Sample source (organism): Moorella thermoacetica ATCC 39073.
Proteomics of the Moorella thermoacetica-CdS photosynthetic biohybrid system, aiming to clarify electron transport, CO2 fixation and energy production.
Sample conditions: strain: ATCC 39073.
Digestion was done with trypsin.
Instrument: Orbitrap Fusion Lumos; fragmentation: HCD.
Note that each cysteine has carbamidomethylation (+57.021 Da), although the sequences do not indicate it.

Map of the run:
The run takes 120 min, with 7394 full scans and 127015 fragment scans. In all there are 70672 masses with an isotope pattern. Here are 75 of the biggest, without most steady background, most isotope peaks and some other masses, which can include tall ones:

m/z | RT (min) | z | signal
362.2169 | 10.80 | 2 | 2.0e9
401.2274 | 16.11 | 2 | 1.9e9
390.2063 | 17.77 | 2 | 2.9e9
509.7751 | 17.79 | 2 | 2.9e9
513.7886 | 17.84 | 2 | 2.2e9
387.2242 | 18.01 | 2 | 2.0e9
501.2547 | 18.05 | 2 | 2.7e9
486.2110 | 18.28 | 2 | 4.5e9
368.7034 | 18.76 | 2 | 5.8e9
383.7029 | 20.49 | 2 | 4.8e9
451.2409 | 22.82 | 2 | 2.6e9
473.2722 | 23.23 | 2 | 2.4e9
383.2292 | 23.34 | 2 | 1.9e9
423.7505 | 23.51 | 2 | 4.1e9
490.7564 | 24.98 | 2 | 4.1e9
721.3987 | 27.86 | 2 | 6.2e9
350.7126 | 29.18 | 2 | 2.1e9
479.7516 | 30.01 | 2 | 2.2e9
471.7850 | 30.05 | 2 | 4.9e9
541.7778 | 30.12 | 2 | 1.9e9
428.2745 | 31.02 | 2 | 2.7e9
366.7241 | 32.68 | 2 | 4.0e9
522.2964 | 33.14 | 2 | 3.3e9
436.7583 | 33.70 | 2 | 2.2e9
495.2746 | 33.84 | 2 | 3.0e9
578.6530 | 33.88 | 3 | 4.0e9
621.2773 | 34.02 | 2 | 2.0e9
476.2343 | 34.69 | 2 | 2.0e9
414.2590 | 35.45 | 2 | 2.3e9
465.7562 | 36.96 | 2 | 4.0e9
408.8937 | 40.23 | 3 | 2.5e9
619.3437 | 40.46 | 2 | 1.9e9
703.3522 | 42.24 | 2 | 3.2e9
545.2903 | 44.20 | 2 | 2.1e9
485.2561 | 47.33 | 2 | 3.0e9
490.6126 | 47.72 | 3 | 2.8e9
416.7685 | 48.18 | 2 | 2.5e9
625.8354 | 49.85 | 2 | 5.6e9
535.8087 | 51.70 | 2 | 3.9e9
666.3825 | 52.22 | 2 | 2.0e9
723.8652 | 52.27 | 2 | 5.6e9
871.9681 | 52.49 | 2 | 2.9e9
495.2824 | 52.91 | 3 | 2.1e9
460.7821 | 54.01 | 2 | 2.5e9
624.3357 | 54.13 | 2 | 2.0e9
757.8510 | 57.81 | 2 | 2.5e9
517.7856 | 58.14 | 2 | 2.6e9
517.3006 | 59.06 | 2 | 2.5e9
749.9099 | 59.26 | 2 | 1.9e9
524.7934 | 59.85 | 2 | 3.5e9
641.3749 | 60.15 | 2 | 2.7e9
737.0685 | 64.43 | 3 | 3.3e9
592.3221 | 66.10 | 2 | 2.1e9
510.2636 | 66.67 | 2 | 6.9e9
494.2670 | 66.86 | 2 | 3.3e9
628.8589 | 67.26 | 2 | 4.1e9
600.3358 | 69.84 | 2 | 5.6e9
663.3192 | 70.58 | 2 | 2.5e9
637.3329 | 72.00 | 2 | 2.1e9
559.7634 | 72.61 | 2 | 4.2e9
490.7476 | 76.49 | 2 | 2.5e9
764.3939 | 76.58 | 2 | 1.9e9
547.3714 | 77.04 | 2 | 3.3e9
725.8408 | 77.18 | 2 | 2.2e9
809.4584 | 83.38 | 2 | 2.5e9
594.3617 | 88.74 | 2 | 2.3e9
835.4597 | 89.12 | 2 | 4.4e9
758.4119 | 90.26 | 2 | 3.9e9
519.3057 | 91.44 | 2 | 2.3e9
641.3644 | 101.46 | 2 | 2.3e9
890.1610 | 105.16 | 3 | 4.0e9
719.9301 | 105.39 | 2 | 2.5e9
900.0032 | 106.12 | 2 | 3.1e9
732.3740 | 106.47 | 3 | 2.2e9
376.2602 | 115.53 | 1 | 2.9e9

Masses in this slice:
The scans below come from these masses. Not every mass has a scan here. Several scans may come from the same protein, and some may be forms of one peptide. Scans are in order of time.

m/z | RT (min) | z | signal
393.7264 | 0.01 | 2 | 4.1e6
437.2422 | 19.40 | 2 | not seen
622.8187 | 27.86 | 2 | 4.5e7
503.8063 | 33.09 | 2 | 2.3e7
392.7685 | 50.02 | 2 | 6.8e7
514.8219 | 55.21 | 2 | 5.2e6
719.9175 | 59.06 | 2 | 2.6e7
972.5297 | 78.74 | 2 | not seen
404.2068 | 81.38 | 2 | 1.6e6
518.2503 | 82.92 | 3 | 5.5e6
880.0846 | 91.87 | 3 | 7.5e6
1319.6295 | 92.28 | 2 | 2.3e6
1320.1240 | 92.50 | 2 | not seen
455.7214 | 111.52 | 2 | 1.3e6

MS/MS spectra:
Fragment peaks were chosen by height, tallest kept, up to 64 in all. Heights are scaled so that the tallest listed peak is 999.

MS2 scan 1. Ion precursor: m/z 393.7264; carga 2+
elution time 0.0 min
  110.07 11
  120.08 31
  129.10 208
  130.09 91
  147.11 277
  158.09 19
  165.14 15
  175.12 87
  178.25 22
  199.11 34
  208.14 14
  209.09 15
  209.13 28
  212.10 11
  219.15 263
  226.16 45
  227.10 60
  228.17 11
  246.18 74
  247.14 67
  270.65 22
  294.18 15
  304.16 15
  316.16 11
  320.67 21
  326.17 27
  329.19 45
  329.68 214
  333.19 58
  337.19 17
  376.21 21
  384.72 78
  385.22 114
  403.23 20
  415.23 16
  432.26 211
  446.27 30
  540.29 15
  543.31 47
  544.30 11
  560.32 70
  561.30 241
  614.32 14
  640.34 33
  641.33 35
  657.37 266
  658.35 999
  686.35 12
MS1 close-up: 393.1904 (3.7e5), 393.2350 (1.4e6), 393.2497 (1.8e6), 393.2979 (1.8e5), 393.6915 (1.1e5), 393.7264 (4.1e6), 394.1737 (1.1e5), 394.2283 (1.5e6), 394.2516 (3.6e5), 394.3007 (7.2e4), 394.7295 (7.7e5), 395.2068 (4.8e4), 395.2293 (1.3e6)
Annotated peaks: 175.12 (y1 +R), 333.19 (y3 +GT), 432.26 (y4 +V), 561.30 (y5 +E), 658.35 (y6 +P), 329.68 (y6 2+), 226.16 (b2 +KP), 158.09 (y1-NH3), 316.16 (y3-NH3), 415.23 (y4-NH3), 640.34 (y6-H2O), 641.33 (y6-NH3), 320.67 (y6-H2O 2+), 208.14 (b2-H2O), 209.13 (b2-NH3), 337.19 (b3-H2O), 247.14 (b5-H2O 2+), 384.72 (p-H2O 2+), 385.22 (p-NH3 2+), 199.11 (internal PE-CO), 209.09 (internal PE-H2O), 227.10 (internal PE), 326.17 (internal PEV)
Candidates, best first:
1) KPEVGTR (very high)
From: Anthranilate synthase component 1 (trpE, Q2RIT4)

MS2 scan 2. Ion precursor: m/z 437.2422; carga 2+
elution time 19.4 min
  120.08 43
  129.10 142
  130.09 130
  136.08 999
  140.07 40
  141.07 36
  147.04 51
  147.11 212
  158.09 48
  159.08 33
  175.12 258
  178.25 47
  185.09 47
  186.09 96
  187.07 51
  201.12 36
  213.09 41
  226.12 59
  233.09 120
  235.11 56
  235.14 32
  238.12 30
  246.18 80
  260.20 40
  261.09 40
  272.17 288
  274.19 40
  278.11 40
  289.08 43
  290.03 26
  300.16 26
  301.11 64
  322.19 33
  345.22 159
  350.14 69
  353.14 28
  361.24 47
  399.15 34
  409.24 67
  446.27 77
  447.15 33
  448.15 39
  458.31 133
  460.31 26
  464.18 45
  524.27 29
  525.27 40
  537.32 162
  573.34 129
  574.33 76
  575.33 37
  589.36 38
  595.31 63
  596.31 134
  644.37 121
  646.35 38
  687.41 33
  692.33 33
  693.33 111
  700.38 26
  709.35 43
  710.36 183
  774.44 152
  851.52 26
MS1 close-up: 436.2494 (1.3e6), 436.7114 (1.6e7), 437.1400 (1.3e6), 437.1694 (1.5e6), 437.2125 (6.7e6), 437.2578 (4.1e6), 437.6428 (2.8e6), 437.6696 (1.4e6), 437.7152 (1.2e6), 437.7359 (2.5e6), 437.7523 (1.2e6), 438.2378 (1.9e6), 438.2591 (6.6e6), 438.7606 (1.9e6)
Annotated peaks: 175.12 (y1 +R), 446.27 (y4 +AVT), 574.33 (y5 +Q), 687.41 (y6 +L), 187.07 (b2 +GE), 158.09 (y1-NH3), 159.08 (a2)
Candidates, best first:
1) GELQAVTR (moderate)
From: O-methyltransferase, family 2 (Moth_1421, Q2RIK5), if the peptide is right
Likely interfering peptide: YNADYVK [z=2] - 147.11 (y1), 246.18 (y2), 278.11 (b2), 409.24 (y3), 464.18 (b4), 524.27 (y4), 595.31 (y5), 709.35 (y6)

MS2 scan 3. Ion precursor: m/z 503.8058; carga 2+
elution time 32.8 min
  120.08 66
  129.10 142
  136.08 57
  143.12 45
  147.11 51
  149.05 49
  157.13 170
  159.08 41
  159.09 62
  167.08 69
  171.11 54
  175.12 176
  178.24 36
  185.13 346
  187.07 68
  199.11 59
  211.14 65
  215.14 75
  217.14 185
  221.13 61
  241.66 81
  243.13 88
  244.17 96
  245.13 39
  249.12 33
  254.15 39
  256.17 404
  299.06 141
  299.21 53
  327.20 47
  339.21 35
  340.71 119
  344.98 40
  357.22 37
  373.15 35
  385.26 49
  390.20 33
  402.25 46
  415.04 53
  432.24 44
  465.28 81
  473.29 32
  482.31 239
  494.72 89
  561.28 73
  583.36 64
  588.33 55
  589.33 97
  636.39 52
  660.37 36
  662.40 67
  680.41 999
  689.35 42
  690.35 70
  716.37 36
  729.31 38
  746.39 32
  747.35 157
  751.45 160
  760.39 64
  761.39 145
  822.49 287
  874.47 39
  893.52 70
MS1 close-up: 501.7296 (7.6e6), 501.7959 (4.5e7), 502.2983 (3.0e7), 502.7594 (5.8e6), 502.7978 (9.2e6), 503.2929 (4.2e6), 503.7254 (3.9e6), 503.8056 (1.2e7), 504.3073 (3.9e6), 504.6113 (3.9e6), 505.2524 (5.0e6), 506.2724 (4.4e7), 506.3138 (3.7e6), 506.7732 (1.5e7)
Annotated peaks: 175.12 (y1 +R), 385.26 (y3 +PL), 482.31 (y4 +P), 583.36 (y5 +T), 680.41 (y6 +P), 340.71 (y6 2+), 751.45 (y7 +A), 822.49 (y8 +A), 893.52 (y9 +A), 185.13 (b2 +LA), 256.17 (b3 +A), 327.20 (b4 +A), 465.28 (y4-NH3), 662.40 (y6-H2O), 157.13 (a2), 299.21 (a4), 171.11 (internal PT-CO), 199.11 (internal PT), 211.14 (internal PL)
Candidates, best first:
1) LAAAPTPPLR (very high)
From: Biotin/lipoyl attachment (Moth_1155, Q2RJC0)

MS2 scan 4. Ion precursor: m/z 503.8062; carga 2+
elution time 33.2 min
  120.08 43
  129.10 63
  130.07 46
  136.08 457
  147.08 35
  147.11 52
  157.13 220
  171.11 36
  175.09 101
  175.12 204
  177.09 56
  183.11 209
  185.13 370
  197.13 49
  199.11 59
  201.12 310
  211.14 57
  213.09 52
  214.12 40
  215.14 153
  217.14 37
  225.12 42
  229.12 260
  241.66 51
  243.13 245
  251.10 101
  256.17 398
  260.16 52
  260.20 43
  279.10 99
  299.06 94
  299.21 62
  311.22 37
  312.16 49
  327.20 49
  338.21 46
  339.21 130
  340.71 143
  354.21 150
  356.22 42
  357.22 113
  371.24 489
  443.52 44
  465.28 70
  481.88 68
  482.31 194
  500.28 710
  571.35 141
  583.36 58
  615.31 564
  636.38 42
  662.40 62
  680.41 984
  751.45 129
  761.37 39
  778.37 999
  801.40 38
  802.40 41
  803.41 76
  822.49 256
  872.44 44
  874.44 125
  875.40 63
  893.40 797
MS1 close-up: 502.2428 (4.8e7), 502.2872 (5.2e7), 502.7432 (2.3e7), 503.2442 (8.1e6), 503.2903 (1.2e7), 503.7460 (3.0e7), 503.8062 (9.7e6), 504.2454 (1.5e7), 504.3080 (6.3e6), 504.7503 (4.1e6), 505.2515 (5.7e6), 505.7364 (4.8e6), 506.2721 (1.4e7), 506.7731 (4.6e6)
Same precursor as scan 3 and at about the same time. Recurring here: scan 3's b4, y1, y4, y5, y6, y6 2+, y7 and y8.
Annotated peaks: 175.12 (y1 +R), 482.31 (y4 +PPL), 583.36 (y5 +T), 680.41 (y6 +P), 340.71 (y6 2+), 751.45 (y7 +A), 822.49 (y8 +A), 185.13 (b2 +LA), 256.17 (b3 +A), 327.20 (b4 +A), 465.28 (y4-NH3), 662.40 (y6-H2O), 157.13 (a2), 299.21 (a4), 214.12 (internal AAA)
Candidates, best first:
1) LAAAPTPPLR (very high)
From: Biotin/lipoyl attachment (Moth_1155, Q2RJC0)
Likely interfering peptide: LDYDEPVR [z=2] - 229.12 (b2), 371.24 (y3), 500.28 (y4), 615.31 (y5), 778.37 (y6), 893.40 (y7)

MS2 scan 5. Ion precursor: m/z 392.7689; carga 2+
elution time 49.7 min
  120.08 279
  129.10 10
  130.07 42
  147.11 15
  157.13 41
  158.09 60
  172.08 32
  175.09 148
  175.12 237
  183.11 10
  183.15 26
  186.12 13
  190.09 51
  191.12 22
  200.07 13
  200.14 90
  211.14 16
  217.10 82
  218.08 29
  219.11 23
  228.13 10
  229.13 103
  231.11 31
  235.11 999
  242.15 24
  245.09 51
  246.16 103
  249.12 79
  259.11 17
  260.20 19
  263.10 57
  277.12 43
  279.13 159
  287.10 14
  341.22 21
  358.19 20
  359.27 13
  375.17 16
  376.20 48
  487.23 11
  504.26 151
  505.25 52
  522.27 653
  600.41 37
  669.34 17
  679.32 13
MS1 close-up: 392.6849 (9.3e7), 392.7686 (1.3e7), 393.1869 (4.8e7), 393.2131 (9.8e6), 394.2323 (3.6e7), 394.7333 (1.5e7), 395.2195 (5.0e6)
Annotated peaks: 147.11 (y1 +K), 260.20 (y2 +L), 359.27 (y3 +V), 600.41 (y5 +LQ), 129.10 (y1-H2O), 157.13 (a2)
Candidates, best first:
1) ALLQVLK (low)
From: Anthranilate synthase component 1 (trpE, Q2RIT4), if the peptide is right

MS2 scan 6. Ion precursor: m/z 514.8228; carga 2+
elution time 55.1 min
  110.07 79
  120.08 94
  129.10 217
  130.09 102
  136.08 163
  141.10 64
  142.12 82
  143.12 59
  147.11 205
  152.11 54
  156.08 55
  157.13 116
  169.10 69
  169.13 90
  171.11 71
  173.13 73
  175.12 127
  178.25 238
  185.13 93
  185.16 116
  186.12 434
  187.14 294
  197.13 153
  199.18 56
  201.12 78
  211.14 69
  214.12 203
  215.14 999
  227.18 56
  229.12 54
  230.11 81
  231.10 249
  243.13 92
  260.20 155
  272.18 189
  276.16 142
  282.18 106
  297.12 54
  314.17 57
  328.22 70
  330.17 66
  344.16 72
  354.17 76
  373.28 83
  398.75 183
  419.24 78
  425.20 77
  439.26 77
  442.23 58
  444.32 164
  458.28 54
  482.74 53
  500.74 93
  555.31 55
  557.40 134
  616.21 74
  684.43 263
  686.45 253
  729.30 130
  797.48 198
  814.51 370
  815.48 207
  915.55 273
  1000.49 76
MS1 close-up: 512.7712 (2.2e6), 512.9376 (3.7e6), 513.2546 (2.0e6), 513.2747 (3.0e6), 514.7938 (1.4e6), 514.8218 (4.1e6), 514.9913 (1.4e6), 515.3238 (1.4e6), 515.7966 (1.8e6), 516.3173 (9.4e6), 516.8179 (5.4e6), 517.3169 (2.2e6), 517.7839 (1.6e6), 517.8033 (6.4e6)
Annotated peaks: 147.11 (y1 +K), 260.20 (y2 +L), 373.28 (y3 +L), 444.32 (y4 +A), 557.40 (y5 +I), 686.45 (y6 +E), 814.51 (y7 +Q), 915.55 (y8 +T), 458.28 (y8 2+), 215.14 (b2 +LT), 129.10 (y1-H2O), 130.09 (y1-NH3), 797.48 (y7-NH3), 398.75 (y7-H2O 2+), 197.13 (b2-H2O), 187.14 (a2), 157.13 (internal IA-CO), 185.13 (internal IA), 199.18 (internal LL-CO), 227.18 (internal LL), 230.11 (internal TQ), 243.13 (internal EI), 314.17 (internal EIA), 442.23 (internal QEIA)
Candidates, best first:
1) LTQEIALLK (very high)
From: DUF2304 domain-containing protein (Moth_2227, Q2RGC5)

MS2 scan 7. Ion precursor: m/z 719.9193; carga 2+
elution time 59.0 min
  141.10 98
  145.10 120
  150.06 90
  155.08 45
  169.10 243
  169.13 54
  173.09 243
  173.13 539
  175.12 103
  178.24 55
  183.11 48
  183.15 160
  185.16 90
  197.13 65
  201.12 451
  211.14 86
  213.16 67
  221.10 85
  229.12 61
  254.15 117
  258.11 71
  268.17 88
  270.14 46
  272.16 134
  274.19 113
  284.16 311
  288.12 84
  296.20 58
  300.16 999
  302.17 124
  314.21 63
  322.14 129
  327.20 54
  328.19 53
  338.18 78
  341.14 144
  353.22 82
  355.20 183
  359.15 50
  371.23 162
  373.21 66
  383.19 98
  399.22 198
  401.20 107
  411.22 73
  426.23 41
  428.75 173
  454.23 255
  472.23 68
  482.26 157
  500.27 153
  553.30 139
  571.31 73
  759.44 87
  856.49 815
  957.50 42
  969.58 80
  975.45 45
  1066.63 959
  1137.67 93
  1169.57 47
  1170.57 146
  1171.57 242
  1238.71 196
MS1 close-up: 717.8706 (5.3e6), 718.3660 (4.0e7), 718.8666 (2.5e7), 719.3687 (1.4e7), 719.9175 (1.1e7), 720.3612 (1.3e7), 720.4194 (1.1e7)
Annotated peaks: 175.12 (y1 +R), 274.19 (y2 +V), 759.44 (y7), 856.49 (y8 +P), 428.75 (y8 2+), 969.58 (y9 +L), 1066.63 (y10 +P), 1137.67 (y11 +A), 1238.71 (y12 +T), 201.12 (b2 +TV), 302.17 (b3 +T), 373.21 (b4 +A), 183.11 (b2-H2O), 284.16 (b3-H2O), 355.20 (b4-H2O), 173.13 (a2), 141.10 (internal AP-CO), 145.10 (internal TA-CO), 155.08 (internal PG), 169.10 (internal AP), 173.09 (internal TA), 183.15 (internal PL-CO), 211.14 (internal PL), 229.12 (internal VE), 254.15 (internal VTA-H2O), 268.17 (internal LPG), 270.14 (internal TAP), 272.16 (internal VTA), 328.19 (internal VVE)
Candidates, best first:
1) TVTAPLPGTVVEVR (very high)
From: Biotin/lipoyl attachment (Moth_1155, Q2RJC0)

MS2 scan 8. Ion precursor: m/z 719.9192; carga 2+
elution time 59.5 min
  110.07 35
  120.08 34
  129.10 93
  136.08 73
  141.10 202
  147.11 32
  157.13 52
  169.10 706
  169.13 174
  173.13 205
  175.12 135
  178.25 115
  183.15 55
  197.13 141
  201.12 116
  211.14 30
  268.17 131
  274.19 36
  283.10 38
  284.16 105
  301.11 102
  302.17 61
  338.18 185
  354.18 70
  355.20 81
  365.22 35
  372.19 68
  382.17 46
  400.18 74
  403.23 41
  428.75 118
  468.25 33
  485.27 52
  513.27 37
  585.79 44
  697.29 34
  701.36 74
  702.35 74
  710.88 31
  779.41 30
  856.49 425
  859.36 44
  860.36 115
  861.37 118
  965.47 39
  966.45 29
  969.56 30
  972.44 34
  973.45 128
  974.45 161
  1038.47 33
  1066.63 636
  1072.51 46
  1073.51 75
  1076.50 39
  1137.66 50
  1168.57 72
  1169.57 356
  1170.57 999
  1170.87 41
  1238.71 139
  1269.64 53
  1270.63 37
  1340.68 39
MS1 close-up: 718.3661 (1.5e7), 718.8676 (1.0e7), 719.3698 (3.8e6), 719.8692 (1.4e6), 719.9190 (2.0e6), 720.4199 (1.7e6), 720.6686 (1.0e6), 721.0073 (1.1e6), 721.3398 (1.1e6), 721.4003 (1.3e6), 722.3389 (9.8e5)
Same precursor as scan 7. The peaks in common include scan 7's b3, y1, y2, y8, y8 2+, y10, y11 and y12.
Annotated peaks: 175.12 (y1 +R), 274.19 (y2 +V), 403.23 (y3 +E), 856.49 (y8), 428.75 (y8 2+), 1066.63 (y10 +PL), 1137.66 (y11 +A), 1238.71 (y12 +T), 201.12 (b2 +TV), 302.17 (b3 +T), 485.27 (y4-NH3), 284.16 (b3-H2O), 355.20 (b4-H2O), 173.13 (a2), 268.17 (internal LPG), 365.22 (internal PLPG)
Candidates, best first:
1) TVTAPLPGTVVEVR (very high)
From: Biotin/lipoyl attachment (Moth_1155, Q2RJC0)

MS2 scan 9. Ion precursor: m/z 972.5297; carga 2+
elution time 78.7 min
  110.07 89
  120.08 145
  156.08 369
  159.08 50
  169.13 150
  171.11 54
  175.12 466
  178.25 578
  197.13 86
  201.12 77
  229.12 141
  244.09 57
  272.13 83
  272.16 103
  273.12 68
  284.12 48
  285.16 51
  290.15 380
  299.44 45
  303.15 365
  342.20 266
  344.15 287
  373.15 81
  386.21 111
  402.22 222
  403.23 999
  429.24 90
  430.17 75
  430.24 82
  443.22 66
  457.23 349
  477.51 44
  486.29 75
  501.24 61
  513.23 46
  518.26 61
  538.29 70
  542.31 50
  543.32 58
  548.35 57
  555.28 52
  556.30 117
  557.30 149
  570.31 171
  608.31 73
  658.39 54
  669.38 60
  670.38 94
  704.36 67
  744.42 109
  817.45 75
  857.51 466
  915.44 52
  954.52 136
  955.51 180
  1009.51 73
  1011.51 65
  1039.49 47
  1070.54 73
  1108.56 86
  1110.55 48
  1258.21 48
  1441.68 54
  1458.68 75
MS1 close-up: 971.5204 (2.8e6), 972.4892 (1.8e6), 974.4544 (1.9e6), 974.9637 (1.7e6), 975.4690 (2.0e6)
Annotated peaks: none made
Candidates, best first: unidentified

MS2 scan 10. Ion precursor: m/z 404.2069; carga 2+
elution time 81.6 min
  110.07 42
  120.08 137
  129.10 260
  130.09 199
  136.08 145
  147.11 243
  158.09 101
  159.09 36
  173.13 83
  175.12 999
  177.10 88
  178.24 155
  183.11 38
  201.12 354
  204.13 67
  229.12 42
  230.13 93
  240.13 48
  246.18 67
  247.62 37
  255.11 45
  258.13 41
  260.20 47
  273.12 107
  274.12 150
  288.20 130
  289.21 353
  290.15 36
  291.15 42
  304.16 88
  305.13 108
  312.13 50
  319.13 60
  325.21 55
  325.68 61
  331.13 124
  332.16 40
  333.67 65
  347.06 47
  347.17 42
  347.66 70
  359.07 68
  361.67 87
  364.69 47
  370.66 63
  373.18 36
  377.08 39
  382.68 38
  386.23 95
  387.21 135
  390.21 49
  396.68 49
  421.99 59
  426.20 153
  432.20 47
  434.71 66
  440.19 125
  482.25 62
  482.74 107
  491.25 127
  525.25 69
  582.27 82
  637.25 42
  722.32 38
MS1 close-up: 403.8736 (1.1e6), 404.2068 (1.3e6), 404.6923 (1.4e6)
Annotated peaks: none made
Candidates, best first: unidentified

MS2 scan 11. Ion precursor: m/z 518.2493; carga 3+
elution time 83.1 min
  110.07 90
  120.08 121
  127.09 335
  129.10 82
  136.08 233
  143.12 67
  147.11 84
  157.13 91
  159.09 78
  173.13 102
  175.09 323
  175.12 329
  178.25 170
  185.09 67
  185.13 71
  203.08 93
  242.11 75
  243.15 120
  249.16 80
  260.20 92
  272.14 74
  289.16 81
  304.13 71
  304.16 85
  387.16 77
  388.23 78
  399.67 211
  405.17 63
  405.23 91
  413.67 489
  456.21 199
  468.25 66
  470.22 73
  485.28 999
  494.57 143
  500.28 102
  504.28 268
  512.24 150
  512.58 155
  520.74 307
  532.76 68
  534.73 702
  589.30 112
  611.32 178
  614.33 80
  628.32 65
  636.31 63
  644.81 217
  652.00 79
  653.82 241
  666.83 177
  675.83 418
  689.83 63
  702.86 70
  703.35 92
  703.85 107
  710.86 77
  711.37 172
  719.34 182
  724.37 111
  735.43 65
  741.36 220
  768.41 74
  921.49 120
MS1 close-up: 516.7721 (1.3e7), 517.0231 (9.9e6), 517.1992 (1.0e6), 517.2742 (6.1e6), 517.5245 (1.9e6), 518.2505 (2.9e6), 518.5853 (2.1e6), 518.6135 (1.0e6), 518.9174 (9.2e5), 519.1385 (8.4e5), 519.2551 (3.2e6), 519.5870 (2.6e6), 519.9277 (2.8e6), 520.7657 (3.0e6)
Annotated peaks: 175.12 (y1 +R), 289.16 (y2 +N), 388.23 (y3 +V), 485.28 (y4 +P), 243.15 (y4 2+), 614.33 (y5 +E), 611.32 (y10 2+), 675.83 (y11 2+ +E), 741.36 (y12 2+ +M), 494.57 (y12 3+), 203.08 (b2 +AM), 272.14 (y2-NH3), 468.25 (y4-NH3), 666.83 (y11-H2O 2+), 175.09 (a2), 304.13 (a3), 512.24 (p-H2O 3+), 512.58 (p-NH3 3+)
Candidates, best first:
1) AMEIITELEPVNR with a calcium ion in place of two protons (+37.947 Da) (unlocalised) (high)
From: Anthranilate synthase component 1 (trpE, Q2RIT4)

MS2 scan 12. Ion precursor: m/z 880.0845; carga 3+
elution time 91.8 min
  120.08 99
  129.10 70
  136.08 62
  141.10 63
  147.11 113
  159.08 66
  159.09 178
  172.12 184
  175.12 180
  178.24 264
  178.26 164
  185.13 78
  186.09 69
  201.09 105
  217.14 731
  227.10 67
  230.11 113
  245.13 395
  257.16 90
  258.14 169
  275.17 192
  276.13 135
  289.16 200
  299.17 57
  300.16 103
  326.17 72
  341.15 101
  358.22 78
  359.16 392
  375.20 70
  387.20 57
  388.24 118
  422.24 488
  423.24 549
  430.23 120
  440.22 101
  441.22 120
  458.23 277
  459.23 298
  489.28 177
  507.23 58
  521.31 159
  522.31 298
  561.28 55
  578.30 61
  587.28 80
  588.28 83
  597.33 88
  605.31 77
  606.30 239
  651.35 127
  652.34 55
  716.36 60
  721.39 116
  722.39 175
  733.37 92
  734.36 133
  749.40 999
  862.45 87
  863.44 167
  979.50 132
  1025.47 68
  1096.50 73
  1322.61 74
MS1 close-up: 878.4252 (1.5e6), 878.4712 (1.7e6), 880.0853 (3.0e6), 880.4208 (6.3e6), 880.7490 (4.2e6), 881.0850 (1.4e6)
Annotated peaks: 147.11 (y1 +K), 733.37 (y6), 1025.47 (y8 +EY), 1096.50 (y9 +A), 1322.61 (y11 +PE), 716.36 (b8), 129.10 (y1-H2O), 440.22 (y7-NH3 2+), 120.08 (immonium F), 136.08 (immonium Y)
Candidates, best first:
1) AFIQAGAGIVADSDPEAEYEETLNK (high)
From: Anthranilate synthase component 1 (trpE, Q2RIT4)

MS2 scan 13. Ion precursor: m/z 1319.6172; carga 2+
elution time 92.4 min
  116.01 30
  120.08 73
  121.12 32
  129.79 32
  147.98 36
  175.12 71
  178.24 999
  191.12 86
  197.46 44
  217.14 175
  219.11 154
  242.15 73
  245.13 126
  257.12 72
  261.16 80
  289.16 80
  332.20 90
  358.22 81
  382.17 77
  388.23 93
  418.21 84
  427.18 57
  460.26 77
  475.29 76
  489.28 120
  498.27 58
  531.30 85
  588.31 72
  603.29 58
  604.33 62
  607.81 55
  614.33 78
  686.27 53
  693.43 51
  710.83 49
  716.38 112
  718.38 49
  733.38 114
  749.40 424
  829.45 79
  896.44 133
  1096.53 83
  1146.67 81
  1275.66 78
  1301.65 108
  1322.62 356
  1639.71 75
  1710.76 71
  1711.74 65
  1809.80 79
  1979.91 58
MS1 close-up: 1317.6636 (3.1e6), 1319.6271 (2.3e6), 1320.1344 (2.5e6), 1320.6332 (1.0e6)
Same neutral mass as scan 12, in a different charge state. The peaks in common include scan 12's b8, y6 and y11.
Annotated peaks: 261.16 (y2 +NK), 475.29 (y4 +TL), 604.33 (y5 +E), 733.38 (y6 +E), 896.44 (y7 +Y), 1096.53 (y9 +AE), 1322.62 (y11 +PE), 1639.71 (y14 +DSD), 1710.76 (y15 +A), 1809.80 (y16 +V), 1979.91 (y18 +GI), 219.11 (b2 +AF), 332.20 (b3 +I), 460.26 (b4 +Q), 531.30 (b5 +A), 588.31 (b6 +G), 716.38 (b8 +AG), 829.45 (b9 +I), 191.12 (a2), 242.15 (internal AGI), 257.12 (internal QAG), 427.18 (internal PEAE), 120.08 (immonium F)
Candidates, best first:
1) AFIQAGAGIVADSDPEAEYEETLNK (high)
From: Anthranilate synthase component 1 (trpE, Q2RIT4)

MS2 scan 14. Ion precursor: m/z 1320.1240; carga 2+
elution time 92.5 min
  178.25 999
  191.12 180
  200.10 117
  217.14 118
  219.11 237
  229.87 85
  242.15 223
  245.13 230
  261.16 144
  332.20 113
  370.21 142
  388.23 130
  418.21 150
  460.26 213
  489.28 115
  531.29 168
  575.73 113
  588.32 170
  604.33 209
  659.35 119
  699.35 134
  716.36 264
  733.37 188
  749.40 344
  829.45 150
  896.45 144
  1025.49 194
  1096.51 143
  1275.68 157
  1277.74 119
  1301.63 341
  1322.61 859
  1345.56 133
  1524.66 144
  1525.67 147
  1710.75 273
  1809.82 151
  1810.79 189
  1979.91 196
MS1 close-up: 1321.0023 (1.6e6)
Annotated peaks: 261.16 (y2 +NK), 604.33 (y5 +ETL), 733.37 (y6 +E), 896.45 (y7 +Y), 1025.49 (y8 +E), 1096.51 (y9 +A), 1322.61 (y11 +PE), 1524.66 (y13 +SD), 1710.75 (y15 +AD), 1809.82 (y16 +V), 1979.91 (y18 +GI), 219.11 (b2 +AF), 332.20 (b3 +I), 460.26 (b4 +Q), 531.29 (b5 +A), 588.32 (b6 +G), 659.35 (b7 +A), 716.36 (b8 +G), 829.45 (b9 +I), 699.35 (b8-NH3), 191.12 (a2), 200.10 (internal QA), 242.15 (internal IQ), 370.21 (internal IQAG), 1525.67 (y13 isotope)
Candidates, best first:
1) AFIQAGAGIVADSDPEAEYEETLNK via the M+1 peak (high)
From: Anthranilate synthase component 1 (trpE, Q2RIT4)

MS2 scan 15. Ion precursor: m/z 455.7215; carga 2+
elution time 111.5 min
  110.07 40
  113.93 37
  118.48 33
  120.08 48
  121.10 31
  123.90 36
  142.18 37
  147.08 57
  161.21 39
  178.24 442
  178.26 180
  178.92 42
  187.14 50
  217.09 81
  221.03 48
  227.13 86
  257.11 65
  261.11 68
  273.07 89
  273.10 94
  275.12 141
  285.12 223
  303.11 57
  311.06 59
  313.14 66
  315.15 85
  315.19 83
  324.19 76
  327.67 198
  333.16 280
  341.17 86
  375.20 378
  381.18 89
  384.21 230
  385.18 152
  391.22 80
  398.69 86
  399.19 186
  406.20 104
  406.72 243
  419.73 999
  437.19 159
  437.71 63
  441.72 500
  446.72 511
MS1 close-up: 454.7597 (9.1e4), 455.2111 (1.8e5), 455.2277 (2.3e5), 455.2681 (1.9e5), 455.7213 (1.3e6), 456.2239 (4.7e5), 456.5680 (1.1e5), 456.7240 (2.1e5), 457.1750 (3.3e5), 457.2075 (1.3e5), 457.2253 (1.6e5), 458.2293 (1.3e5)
Annotated peaks: none made
Candidates, best first: unidentified

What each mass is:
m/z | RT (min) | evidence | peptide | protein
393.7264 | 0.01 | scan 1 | KPEVGTR | trpE
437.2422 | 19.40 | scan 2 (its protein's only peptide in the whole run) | GELQAVTR (uncertain) | O-methyltransferase, family 2 (Q2RIK5), if the peptide is right (rests on one peptide)
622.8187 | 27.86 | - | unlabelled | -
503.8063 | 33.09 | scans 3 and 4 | LAAAPTPPLR | Biotin/lipoyl attachment (Q2RJC0)
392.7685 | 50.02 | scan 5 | ALLQVLK (uncertain) | trpE, if the peptide is right
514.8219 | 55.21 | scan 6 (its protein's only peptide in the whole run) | LTQEIALLK | DUF2304 domain-containing protein (Q2RGC5) (rests on one peptide)
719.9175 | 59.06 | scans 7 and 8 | TVTAPLPGTVVEVR | Biotin/lipoyl attachment (Q2RJC0)
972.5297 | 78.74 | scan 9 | unlabelled | -
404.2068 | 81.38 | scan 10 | unlabelled | -
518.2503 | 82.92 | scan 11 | AMEIITELEPVNR and a calcium ion in place of two protons (+37.947 Da), position not fixed by the fragments | trpE
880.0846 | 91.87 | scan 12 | AFIQAGAGIVADSDPEAEYEETLNK | trpE
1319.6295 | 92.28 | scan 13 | AFIQAGAGIVADSDPEAEYEETLNK | trpE
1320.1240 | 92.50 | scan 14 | AFIQAGAGIVADSDPEAEYEETLNK via the M+1 peak | trpE
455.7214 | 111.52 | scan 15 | unlabelled | -

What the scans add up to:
- Scans 1, 11, 12, 13 and 14: 3 peptides of Anthranilate synthase component 1 (trpE, Q2RIT4). These scans cover residues 411-423, 455-479 and 489-495 of its 499 residues. Scan 5 may belong here too.
- Scans 3, 4, 7 and 8: 2 peptides of Biotin/lipoyl attachment (Moth_1155, Q2RJC0). These scans cover residues 48-57 and 61-74 of its 128 residues.